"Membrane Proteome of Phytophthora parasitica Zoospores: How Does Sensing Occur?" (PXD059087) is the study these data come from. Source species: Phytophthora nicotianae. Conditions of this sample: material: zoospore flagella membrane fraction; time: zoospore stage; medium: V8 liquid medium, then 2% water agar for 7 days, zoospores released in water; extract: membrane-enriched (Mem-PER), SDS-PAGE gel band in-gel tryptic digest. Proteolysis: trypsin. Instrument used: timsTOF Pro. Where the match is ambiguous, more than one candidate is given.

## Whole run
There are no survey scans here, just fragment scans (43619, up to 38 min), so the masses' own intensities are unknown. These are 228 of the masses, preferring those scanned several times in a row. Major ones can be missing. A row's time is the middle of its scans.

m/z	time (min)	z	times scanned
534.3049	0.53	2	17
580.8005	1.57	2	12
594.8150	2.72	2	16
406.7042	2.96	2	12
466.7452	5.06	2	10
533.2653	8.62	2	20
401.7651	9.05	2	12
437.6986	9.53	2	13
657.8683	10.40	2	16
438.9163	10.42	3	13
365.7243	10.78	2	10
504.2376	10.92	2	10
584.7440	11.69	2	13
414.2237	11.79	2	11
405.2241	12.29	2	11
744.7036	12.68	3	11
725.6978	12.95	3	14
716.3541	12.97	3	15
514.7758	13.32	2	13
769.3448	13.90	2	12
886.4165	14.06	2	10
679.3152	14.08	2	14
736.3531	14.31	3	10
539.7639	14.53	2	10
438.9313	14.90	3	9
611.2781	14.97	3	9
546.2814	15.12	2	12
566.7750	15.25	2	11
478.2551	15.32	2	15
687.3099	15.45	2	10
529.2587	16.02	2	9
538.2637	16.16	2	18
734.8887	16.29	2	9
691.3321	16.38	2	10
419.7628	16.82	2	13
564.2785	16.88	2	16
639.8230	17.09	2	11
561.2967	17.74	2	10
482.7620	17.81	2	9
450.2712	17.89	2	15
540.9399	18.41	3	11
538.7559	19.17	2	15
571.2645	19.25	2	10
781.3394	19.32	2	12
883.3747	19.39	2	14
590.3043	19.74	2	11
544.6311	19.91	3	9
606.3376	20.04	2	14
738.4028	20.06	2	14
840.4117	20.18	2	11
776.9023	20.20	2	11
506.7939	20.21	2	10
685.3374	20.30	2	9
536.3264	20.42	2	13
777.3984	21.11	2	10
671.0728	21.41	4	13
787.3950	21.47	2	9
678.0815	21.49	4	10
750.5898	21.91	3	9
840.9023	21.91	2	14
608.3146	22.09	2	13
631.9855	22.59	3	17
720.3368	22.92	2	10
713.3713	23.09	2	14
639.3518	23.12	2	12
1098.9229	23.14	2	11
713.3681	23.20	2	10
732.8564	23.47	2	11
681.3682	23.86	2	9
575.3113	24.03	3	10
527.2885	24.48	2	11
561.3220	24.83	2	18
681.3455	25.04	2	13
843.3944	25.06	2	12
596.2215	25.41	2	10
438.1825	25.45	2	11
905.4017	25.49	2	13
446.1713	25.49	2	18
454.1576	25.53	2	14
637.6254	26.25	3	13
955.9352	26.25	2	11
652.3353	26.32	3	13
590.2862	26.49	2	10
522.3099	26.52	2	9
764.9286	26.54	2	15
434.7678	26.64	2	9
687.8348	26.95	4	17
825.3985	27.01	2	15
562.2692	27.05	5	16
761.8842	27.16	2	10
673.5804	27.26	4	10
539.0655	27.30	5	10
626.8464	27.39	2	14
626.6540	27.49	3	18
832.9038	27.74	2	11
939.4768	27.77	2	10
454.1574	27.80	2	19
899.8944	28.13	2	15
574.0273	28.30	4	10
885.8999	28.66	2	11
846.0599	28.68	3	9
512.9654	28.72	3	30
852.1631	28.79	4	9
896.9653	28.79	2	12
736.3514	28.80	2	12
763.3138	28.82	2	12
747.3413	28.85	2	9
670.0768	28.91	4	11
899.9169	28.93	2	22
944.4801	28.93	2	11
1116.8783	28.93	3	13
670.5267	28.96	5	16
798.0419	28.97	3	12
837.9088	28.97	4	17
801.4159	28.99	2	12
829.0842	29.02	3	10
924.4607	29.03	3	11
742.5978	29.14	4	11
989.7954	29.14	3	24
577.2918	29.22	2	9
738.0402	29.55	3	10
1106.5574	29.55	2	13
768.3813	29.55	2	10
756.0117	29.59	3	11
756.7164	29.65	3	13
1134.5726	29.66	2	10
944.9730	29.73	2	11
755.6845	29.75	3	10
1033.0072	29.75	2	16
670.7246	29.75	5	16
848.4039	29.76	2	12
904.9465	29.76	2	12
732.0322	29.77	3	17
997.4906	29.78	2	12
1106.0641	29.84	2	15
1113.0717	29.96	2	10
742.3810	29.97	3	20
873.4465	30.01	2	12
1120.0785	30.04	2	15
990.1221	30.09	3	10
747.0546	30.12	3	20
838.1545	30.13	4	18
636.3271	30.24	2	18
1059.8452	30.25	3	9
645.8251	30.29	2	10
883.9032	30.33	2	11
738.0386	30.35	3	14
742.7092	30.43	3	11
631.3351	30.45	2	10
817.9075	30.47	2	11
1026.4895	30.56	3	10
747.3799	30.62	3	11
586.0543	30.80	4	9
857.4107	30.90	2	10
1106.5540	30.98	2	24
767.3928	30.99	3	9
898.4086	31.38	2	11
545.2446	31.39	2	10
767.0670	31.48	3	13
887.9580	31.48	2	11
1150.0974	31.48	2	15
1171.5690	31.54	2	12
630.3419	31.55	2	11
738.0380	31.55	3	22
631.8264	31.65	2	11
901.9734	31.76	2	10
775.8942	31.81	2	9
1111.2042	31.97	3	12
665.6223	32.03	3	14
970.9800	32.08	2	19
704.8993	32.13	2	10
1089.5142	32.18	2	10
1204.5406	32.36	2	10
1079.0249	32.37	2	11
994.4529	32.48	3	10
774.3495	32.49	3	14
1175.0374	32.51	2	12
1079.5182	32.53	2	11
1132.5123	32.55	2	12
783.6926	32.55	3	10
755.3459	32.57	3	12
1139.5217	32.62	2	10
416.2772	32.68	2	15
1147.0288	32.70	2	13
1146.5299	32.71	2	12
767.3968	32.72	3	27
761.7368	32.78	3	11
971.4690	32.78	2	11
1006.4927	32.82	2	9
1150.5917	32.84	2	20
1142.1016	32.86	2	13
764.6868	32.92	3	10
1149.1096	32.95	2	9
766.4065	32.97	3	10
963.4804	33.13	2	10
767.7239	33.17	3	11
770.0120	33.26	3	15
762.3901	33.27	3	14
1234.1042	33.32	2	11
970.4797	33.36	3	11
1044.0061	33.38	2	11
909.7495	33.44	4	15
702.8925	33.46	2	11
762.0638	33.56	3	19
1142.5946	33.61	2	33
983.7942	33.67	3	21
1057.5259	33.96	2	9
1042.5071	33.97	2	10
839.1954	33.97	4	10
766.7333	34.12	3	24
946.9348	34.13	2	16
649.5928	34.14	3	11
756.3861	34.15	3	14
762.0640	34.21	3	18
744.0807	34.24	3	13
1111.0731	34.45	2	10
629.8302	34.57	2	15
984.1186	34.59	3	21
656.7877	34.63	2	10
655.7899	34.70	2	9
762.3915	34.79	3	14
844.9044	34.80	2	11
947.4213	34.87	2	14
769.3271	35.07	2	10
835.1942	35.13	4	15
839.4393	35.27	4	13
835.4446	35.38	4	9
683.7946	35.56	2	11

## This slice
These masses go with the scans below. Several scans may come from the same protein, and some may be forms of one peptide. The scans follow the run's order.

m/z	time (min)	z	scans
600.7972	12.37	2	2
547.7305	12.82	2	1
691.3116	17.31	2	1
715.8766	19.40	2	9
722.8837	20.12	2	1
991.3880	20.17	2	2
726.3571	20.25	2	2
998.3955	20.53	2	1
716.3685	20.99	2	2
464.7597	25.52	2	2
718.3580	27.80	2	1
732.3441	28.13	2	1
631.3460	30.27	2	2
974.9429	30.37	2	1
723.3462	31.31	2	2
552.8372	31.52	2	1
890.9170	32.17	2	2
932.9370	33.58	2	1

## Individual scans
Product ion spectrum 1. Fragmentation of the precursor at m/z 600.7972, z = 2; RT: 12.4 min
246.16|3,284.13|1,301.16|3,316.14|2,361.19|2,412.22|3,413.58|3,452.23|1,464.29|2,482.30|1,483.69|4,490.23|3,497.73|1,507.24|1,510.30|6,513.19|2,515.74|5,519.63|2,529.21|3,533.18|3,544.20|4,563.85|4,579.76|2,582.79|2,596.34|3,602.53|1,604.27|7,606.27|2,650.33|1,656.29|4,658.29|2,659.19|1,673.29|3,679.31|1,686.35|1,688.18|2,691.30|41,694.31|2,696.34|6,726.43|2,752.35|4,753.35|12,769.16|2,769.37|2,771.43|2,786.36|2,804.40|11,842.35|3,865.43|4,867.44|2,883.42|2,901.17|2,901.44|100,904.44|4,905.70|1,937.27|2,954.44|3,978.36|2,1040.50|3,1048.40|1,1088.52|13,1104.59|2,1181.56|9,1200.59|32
Matched peaks:
246.16: y2
412.22: internal PISN
490.23: y4
507.24: y9-NH3(2+)
510.30: b5
515.74: y9(2+)
604.27: y5
656.29: internal PISNED
673.29: y6-H2O
691.30: y6
786.36: y7-H2O
804.40: y7
883.42: y8-H2O
901.44: y8
1200.59: p
Candidates:
- LGEPISNEDAR: very strong
Protein: inorganic diphosphatase (AM587_10007706, W2HIV5)

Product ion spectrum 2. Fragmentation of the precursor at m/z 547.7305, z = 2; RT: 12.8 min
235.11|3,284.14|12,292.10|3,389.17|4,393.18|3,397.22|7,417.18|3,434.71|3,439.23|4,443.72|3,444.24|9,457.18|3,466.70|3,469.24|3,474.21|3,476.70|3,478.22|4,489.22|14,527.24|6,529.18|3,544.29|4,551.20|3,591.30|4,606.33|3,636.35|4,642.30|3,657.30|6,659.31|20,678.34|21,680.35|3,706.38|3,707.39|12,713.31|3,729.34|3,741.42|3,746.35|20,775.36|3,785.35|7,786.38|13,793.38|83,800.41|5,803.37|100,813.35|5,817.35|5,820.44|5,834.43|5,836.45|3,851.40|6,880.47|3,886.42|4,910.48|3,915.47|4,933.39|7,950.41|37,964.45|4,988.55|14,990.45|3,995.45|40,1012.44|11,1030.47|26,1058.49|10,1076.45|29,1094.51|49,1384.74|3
Matched peaks:
284.14: y2
292.10: b3
393.18: y7-H2O(2+)
397.22: y3
466.70: y8-H2O(2+)
544.29: y4
642.30: y5-NH3
659.31: y5
746.35: y6
785.35: y7-H2O
803.37: y7
886.42: y8-CH4SO
933.39: y8-NH3
950.41: y8
Candidates:
- GSM[Oxidation]GSDFIHQ: very strong
Protein: Cortactin-binding protein 2 (AM588_10001853, A0A0W8CQL9)

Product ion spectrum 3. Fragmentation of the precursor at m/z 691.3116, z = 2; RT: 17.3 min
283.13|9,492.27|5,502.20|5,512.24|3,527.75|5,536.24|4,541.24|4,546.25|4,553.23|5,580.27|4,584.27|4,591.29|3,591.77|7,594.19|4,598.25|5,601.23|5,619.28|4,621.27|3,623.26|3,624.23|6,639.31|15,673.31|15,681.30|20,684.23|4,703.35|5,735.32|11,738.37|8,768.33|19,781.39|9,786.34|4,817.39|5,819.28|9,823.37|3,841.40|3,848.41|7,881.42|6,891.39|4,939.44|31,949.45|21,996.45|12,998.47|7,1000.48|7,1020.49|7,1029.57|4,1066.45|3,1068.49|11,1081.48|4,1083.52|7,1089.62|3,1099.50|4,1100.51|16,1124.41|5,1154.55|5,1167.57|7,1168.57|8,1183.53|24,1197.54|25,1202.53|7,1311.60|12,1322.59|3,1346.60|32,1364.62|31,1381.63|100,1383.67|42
Matched peaks:
283.13: y2
492.27: b4
541.24: b10-H2O(2+)
591.77: b11-H2O(2+)
601.23: y5
781.39: b7
819.28: y7
1081.48: b10-H2O
1099.50: b10
1183.53: b11-NH3
Candidates:
- KYVTASMC[Carbamidomethyl]GTTY: weak
Protein: Cortactin-binding protein 2 (AM588_10001853, A0A0W8CQL9), if the peptide is right

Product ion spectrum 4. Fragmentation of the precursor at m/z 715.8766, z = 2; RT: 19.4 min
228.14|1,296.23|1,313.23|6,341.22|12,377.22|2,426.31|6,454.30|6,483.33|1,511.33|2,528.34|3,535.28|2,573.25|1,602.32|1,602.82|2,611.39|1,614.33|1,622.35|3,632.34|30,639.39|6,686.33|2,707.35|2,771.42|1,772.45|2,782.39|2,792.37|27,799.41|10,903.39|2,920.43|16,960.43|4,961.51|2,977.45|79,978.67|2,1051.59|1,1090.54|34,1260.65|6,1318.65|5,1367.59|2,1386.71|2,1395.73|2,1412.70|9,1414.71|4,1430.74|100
Matched peaks:
228.14: b3
313.23: a4
341.22: b4
377.22: y3
426.31: a5
454.30: b5
483.33: a6
511.33: b6
535.28: y5
602.32: y11(2+)
602.82: y11(2+)+i
611.39: a7
614.33: y6-H2O
622.35: b7-NH3
632.34: y6
639.39: b7
707.35: p-NH3(2+)
771.42: a8
782.39: b8-NH3
792.37: y7
799.41: b8
903.39: y8-NH3
920.43: y8
960.43: y9-NH3
977.45: y9
1090.54: y10
1260.65: y12
1430.74: p
Candidates:
- LGGLIGQC[Carbamidomethyl]PGTTTR: very strong
Protein: Cortactin-binding protein 2 (AM588_10001853, A0A0W8CQL9)

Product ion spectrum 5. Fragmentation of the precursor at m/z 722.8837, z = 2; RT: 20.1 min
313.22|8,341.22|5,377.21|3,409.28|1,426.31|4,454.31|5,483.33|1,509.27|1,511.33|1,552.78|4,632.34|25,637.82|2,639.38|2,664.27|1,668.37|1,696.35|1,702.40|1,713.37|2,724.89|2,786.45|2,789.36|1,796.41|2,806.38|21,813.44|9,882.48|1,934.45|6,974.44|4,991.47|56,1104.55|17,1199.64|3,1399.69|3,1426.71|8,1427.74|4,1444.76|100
Compared with scan 4, this peptide measures about 14.01 Da heavier. Recurring here: that scan's b4, b5, b6, b7, y3 and y6. Shifted by that mass: that scan's b8 to 813.44, y7 to 806.38, y8 to 934.45, y9 to 991.47, y10 to 1104.55.
Matched peaks:
313.22: a4
341.22: b4
377.21: y3
426.31: a5
454.31: b5
483.33: a6
511.33: b6
552.78: y10(2+)
632.34: y6
637.82: y12(2+)
639.38: b7
789.36: y7-NH3
796.41: b8-NH3
806.38: y7
813.44: b8
934.45: y8
974.44: y9-NH3
991.47: y9
1104.55: y10
1199.64: y11-H2O
1444.76: p
Candidates:
- LGGLIGQC[Propionamide]PGTTTR: strong
Protein: Cortactin-binding protein 2 (AM588_10001853, A0A0W8CQL9)

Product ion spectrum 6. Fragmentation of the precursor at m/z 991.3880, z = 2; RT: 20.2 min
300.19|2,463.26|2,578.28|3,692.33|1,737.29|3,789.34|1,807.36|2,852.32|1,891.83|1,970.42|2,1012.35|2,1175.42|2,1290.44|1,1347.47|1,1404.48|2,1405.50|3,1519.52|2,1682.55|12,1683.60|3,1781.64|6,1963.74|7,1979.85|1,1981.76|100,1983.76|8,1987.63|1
Matched peaks:
300.19: b3
463.26: b4
578.28: b5
692.33: b7
737.29: y6
789.34: b8-H2O
807.36: b8
852.32: y7
970.42: b9
1012.35: y8
1175.42: y9
1290.44: y10
1347.47: y11
1404.48: y12
1405.50: y12+i
1519.52: y13
1781.64: y15
1981.76: p
Candidates:
- SLVYDGGDYC[Carbamidomethyl]DDEC[Carbamidomethyl]SAR: very strong
Protein: Cortactin-binding protein 2 (AM588_10001853, A0A0W8CQL9)

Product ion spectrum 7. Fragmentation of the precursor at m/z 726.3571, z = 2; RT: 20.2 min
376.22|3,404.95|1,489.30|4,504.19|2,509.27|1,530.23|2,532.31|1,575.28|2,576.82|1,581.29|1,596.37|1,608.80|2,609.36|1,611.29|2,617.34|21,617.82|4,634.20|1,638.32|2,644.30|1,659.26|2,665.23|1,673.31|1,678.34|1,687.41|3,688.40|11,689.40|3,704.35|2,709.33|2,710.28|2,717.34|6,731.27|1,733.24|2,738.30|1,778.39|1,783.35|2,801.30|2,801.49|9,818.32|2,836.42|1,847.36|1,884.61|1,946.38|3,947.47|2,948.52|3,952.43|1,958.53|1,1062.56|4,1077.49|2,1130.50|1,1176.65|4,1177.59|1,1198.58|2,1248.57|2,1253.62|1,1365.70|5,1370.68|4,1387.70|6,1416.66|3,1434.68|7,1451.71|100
Matched peaks:
376.22: y4
489.30: y5
504.19: b5
608.80: y13-NH3(2+)
634.20: b6-NH3
688.40: y8
717.34: p-H2O(2+)
801.49: y9
818.32: b8-NH3
946.38: b10-NH3
948.52: y10
1062.56: y11
1130.50: b12-NH3
1248.57: b13
1451.71: p
Candidates:
- SMGNNM[Oxidation]LAGALATGK: very strong
Protein: Cortactin-binding protein 2 (AM588_10001853, A0A0W8CQL9)

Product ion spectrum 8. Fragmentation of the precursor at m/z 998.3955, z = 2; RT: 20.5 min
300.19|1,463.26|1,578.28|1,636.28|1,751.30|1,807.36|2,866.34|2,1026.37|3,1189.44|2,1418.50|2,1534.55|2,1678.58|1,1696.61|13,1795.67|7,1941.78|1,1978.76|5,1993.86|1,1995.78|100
Compared with scan 6, this peptide measures about 14.01 Da heavier. Recurring here: that scan's b3, b4, b5 and b8. Moved by the same mass: scan 6's y6 to 751.30, y7 to 866.34, y8 to 1026.37, y9 to 1189.44, y12 to 1418.50.
Matched peaks:
300.19: b3
463.26: b4
578.28: b5
636.28: y5
751.30: y6
807.36: b8
866.34: y7
1026.37: y8
1189.44: y9
1418.50: y12
1678.58: y14-H2O
1696.61: y14
1795.67: y15
1995.78: p
Candidates:
- SLVYDGGDYC[Carbamidomethyl]DDEC[Propionamide]SAR: moderate
Protein: Cortactin-binding protein 2 (AM588_10001853, A0A0W8CQL9), if the peptide is right

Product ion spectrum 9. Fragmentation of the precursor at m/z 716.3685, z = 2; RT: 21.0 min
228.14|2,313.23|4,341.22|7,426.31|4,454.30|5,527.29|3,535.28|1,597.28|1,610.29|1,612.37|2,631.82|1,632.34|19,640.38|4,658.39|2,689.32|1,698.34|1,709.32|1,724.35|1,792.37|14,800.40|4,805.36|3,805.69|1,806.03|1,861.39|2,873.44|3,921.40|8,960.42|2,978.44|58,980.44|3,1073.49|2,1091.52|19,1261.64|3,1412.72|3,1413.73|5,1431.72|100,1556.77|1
Relative to scan 4, this peptide measures about 0.98 Da heavier. Shared peaks include that scan's b3, b4, b5, y5, y6 and y7. Shifted by that mass: that scan's b7 to 640.38, b8 to 800.40, y8 to 921.40, y9 to 978.44, y10 to 1091.52.
Matched peaks:
228.14: b3
313.23: a4
341.22: b4
426.31: a5
454.30: b5
535.28: y5
612.37: a7
632.34: y6
640.38: b7
792.37: y7
800.40: b8
921.40: y8
960.42: y9-H2O
978.44: y9
1073.49: y10-H2O
1091.52: y10
1261.64: y12
1431.72: p
Candidates:
- LGGLIGQ[Deamidated]C[Carbamidomethyl]PGTTTR: very strong
Protein: Cortactin-binding protein 2 (AM588_10001853, A0A0W8CQL9)

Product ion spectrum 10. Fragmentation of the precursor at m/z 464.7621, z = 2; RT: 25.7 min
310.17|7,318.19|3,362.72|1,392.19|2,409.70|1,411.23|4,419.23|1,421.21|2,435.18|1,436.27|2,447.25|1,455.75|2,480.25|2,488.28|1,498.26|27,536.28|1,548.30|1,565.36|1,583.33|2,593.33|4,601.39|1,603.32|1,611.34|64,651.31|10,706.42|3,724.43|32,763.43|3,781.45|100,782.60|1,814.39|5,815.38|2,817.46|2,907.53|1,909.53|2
Matched peaks:
310.17: y2
362.72: y6(2+)
411.23: y3
455.75: p-H2O(2+)
480.25: y4-H2O
498.26: y4
593.33: y5-H2O
611.34: y5
706.42: y6-H2O
724.43: y6
763.43: y7-H2O
781.45: y7
Candidates:
- FGILSTYK: very strong
Protein: Transmembrane protein (L914_17019, W2MIQ1)

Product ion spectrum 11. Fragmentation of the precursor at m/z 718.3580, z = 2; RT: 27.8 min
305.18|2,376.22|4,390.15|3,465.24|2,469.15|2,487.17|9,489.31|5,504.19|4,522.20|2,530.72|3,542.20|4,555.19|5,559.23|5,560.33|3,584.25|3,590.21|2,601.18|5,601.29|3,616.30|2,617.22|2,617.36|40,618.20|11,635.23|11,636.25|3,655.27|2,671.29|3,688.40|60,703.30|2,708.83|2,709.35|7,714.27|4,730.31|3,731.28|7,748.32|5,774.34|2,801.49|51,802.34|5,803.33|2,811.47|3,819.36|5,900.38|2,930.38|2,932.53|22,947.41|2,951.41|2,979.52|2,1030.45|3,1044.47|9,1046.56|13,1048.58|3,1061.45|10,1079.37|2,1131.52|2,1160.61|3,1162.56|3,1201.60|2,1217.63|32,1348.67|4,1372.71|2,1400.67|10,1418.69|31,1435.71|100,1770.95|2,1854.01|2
Against scan 7, this peptide measures about 16.00 Da lighter. Recurring here: scan 7's b5, y4, y5, y8 and y9. Moved by the same mass: that scan's y10 to 932.53, y11 to 1046.56.
Matched peaks:
305.18: y3
376.22: y4
390.15: b4
487.17: b5-NH3
489.31: y5
504.19: b5
560.33: y6
617.22: b6-H2O
617.36: y7
618.20: b6-NH3
635.23: b6
688.40: y8
709.35: p-H2O(2+)
730.31: b7-H2O
731.28: b7-NH3
748.32: b7
801.49: y9
802.34: b8-NH3
819.36: b8
930.38: b10-NH3
932.53: y10
947.41: b10
1046.56: y11
1131.52: b12
1160.61: y12
1217.63: y13
1348.67: y14
1435.71: p
Candidates:
- SMGNNMLAGALATGK: very strong
Protein: Cortactin-binding protein 2 (AM588_10001853, A0A0W8CQL9)

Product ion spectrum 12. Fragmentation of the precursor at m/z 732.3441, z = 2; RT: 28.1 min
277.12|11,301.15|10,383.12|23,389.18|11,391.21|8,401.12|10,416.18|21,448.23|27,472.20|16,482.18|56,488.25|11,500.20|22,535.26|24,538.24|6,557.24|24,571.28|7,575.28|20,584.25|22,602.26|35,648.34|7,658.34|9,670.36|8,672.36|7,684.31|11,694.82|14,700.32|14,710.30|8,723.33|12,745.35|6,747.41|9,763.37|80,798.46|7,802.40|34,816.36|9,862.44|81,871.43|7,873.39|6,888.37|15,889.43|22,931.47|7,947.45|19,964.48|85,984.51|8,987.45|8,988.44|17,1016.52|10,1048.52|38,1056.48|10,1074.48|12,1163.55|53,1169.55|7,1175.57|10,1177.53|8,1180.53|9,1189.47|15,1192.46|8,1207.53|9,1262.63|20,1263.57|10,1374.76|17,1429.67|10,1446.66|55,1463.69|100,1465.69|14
Matched peaks:
277.12: y2-NH3
301.15: b3
416.18: b4
448.23: y4
535.26: y5
584.25: b5-H2O
602.26: b5
648.34: y6
684.31: b6-NH3
723.33: p-H2O(2+)
763.37: y7
816.36: b7
862.44: y8
1048.52: y9
1056.48: b10-NH3
1163.55: y10
1262.63: y11
1463.69: p
Candidates:
- SNVDWVDLSGPM[Oxidation]K: strong
- SNVDWVDLSGP[Oxidation]MK: very weak
Protein: Cortactin-binding protein 2 (AM588_10001853, A0A0W8CQL9)

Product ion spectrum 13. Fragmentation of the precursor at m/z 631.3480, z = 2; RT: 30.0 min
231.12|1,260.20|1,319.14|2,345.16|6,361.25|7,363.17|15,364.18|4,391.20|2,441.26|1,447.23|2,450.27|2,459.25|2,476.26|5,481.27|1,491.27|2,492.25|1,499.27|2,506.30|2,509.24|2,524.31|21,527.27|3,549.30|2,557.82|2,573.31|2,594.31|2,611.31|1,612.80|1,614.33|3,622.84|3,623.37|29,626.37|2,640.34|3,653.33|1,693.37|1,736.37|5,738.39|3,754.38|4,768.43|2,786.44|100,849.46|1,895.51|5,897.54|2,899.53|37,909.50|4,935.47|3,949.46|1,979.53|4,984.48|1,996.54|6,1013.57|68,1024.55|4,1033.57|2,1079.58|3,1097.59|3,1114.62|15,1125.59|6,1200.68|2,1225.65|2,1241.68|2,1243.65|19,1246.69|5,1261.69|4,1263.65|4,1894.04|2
Matched peaks:
231.12: b2-H2O
260.20: y2
361.25: y3
363.17: b3
391.20: internal NIY
441.26: y7-H2O(2+)
450.27: y7(2+)
476.26: b4
492.25: internal TNIY
506.30: y4-H2O
524.31: y4
549.30: y9-NH3(2+)
557.82: y9(2+)
622.84: p-NH3(2+)
623.37: y5
738.39: b6
768.43: y6-H2O
786.44: y6
899.53: y7
984.48: b8-H2O
996.54: y8-NH3
1013.57: y8
1097.59: y9-NH3
1114.62: y9
1261.69: p
Candidates:
- FTNIYVYTIK: very strong
Protein: Transmembrane protein (L914_17019, W2MIQ1)

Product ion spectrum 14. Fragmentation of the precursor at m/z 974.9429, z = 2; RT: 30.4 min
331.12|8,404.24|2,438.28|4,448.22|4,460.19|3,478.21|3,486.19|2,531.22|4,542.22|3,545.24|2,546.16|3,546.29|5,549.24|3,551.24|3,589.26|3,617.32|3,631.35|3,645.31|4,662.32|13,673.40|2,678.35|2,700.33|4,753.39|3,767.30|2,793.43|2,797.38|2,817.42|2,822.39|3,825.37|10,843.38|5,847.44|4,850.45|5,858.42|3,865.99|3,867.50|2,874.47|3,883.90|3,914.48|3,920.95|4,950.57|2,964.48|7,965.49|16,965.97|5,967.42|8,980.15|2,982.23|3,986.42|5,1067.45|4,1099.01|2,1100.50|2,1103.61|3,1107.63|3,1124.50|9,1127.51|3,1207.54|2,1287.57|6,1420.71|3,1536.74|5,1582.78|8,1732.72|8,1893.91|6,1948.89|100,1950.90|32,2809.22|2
Matched peaks:
460.19: b5-H2O
531.22: b6-H2O
546.29: y5
549.24: b6
662.32: b7
822.39: y15(2+)
825.37: b8
964.48: y9
967.42: b9-H2O
1124.50: y10
1287.57: y11
1948.89: p
Candidates:
- FASGDAIYC[Carbamidomethyl]N[Deamidated]GFVVANDK: moderate
Protein: Transmembrane protein (L914_17019, W2MIQ1), if the peptide is right

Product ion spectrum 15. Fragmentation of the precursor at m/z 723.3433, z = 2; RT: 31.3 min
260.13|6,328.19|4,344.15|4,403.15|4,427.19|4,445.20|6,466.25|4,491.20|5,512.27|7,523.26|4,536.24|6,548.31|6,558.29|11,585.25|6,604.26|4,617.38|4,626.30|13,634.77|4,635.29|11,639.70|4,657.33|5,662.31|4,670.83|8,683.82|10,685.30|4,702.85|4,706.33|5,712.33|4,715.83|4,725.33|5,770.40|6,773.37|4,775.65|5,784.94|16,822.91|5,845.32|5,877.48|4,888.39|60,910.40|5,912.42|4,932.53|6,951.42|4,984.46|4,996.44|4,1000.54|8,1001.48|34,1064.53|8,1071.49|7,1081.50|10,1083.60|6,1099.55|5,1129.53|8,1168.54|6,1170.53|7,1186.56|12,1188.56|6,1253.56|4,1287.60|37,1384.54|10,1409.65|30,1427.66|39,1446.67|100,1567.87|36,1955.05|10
Matched peaks:
427.19: b5-H2O
445.20: b5
558.29: b6
626.30: y5
635.29: y11-H2O(2+)
670.83: y12-H2O(2+)
773.37: y6
888.39: y7
984.46: y8-NH3
1001.48: y8
1129.53: y9
1168.54: b11
1186.56: y10
1287.60: y11
Candidates:
- SATGQIDFNSFMK: very strong
Protein: inorganic diphosphatase (AM587_10007706, W2HIV5)

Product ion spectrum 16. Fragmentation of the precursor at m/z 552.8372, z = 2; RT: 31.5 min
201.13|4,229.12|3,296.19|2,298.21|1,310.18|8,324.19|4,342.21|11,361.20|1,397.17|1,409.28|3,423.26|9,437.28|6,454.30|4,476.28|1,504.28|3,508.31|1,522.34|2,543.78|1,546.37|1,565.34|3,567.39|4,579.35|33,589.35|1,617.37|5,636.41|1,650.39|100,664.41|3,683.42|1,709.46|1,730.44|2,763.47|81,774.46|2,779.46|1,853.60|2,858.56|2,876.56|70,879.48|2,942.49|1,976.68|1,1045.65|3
Matched peaks:
201.13: a2
229.12: b2
310.18: y2
324.19: b3-H2O
342.21: b3
423.26: y3
437.28: b4-H2O
508.31: b5-H2O
522.34: y4
565.34: b6-H2O
579.35: y5
650.39: y6
664.41: b7-H2O
763.47: y7
876.56: y8
Candidates:
- EVLIAGVLYK: very strong
Protein: inorganic diphosphatase (AM587_10007706, W2HIV5)

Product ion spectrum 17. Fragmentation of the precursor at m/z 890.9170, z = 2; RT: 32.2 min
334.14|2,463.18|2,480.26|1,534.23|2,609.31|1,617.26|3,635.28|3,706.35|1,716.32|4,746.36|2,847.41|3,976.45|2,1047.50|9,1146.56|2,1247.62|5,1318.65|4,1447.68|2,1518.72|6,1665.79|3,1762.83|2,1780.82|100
Matched peaks:
334.14: b3
463.18: b4
480.26: y3
534.23: b5
609.31: y4
617.26: b6-H2O
716.32: b7-H2O
746.36: y5
847.41: y6
976.45: y7
1047.50: y8
1146.56: y9
1247.62: y10
1318.65: y11
1447.68: y12
1518.72: y13
1665.79: y14
1780.82: p
Candidates:
- DFAEATVAETHEFWK: very strong
Protein: inorganic diphosphatase (AM587_10007706, W2HIV5)

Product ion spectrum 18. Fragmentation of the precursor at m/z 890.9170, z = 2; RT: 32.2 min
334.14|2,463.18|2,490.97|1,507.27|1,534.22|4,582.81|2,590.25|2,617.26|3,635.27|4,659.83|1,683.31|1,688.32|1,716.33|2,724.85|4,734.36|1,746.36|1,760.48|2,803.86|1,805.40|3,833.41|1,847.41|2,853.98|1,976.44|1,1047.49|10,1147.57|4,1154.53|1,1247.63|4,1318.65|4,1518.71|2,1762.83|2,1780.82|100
The same precursor as scan 17 and at about the same time. The peaks in common include that scan's b5, y5, y6, y7, y8, y10, y11 and y13.
Matched peaks:
334.14: b3
463.18: b4
534.22: b5
617.26: b6-H2O
635.27: b6
659.83: y11(2+)
716.33: b7-H2O
746.36: y5
833.41: y14(2+)
847.41: y6
976.44: y7
1047.49: y8
1154.53: b11-H2O
1247.63: y10
1318.65: y11
1518.71: y13
1780.82: p
Candidates:
- DFAEATVAETHEFWK: very strong
Protein: inorganic diphosphatase (AM587_10007706, W2HIV5)

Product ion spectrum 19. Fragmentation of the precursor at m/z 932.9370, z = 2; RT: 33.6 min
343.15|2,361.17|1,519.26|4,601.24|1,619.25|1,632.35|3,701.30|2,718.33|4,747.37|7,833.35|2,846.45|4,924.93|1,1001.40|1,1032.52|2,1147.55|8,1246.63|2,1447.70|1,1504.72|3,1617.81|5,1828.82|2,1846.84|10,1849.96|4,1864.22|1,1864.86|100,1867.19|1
Matched peaks:
343.15: b3-H2O
519.26: y5
601.24: b6-H2O
619.25: b6
632.35: y6
701.30: b7-NH3
718.33: b7
747.37: y7
833.35: b8
846.45: y8
1032.52: y9
1147.55: y10
1246.63: y11
1447.70: y13
1504.72: y14
1617.81: y15
1864.86: p
Candidates:
- C[Carbamidomethyl]SIGSNVDWVDLSGPMK: very strong
Protein: Cortactin-binding protein 2 (AM588_10001853, A0A0W8CQL9)

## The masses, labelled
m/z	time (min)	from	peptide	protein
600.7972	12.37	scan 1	LGEPISNEDAR	inorganic diphosphatase (W2HIV5)
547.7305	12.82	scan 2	GSM[Oxidation]GSDFIHQ	Cortactin-binding protein 2 (A0A0W8CQL9)
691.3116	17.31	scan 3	KYVTASMC[Carbamidomethyl]GTTY (only a guess)	Cortactin-binding protein 2 (A0A0W8CQL9), if the peptide is right
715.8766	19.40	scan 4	LGGLIGQC[Carbamidomethyl]PGTTTR	Cortactin-binding protein 2 (A0A0W8CQL9)
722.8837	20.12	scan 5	LGGLIGQC[Propionamide]PGTTTR	Cortactin-binding protein 2 (A0A0W8CQL9)
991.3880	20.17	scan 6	SLVYDGGDYC[Carbamidomethyl]DDEC[Carbamidomethyl]SAR	Cortactin-binding protein 2 (A0A0W8CQL9)
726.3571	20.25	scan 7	SMGNNM[Oxidation]LAGALATGK	Cortactin-binding protein 2 (A0A0W8CQL9)
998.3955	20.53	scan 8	SLVYDGGDYC[Carbamidomethyl]DDEC[Propionamide]SAR (uncertain)	Cortactin-binding protein 2 (A0A0W8CQL9), if the peptide is right
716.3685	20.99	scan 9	LGGLIGQ[Deamidated]C[Carbamidomethyl]PGTTTR	Cortactin-binding protein 2 (A0A0W8CQL9)
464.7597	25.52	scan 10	FGILSTYK	Transmembrane protein (W2MIQ1)
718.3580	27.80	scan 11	SMGNNMLAGALATGK	Cortactin-binding protein 2 (A0A0W8CQL9)
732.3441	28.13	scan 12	SNVDWVDLSGPM[Oxidation]K (site uncertain)	Cortactin-binding protein 2 (A0A0W8CQL9)
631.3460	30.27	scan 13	FTNIYVYTIK	Transmembrane protein (W2MIQ1)
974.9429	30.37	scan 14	FASGDAIYC[Carbamidomethyl]N[Deamidated]GFVVANDK (uncertain)	Transmembrane protein (W2MIQ1), if the peptide is right
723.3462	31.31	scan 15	SATGQIDFNSFMK	inorganic diphosphatase (W2HIV5)
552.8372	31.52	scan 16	EVLIAGVLYK	inorganic diphosphatase (W2HIV5)
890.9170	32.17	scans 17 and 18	DFAEATVAETHEFWK	inorganic diphosphatase (W2HIV5)
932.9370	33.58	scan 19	C[Carbamidomethyl]SIGSNVDWVDLSGPMK	Cortactin-binding protein 2 (A0A0W8CQL9)

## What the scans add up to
- Scans 1, 15, 16, 17 and 18: 4 peptides of inorganic diphosphatase (AM587_10007706, W2HIV5). These scans cover residues 24-33, 255-265, 275-287 and 531-545 of its 557 residues.
- Scans 2, 4, 5, 6, 7, 9, 11, 12 and 19: 6 peptides of Cortactin-binding protein 2 (AM588_10001853, A0A0W8CQL9). These scans cover residues 642-683, 698-711 and 713-729 of its 782 residues. Scans 3 and 8 may belong here too.
- Scans 10 and 13: 2 peptides of Transmembrane protein (L914_17019, W2MIQ1). These scans cover residues 588-595 and 643-652 of its 683 residues. Scan 14 may belong here too.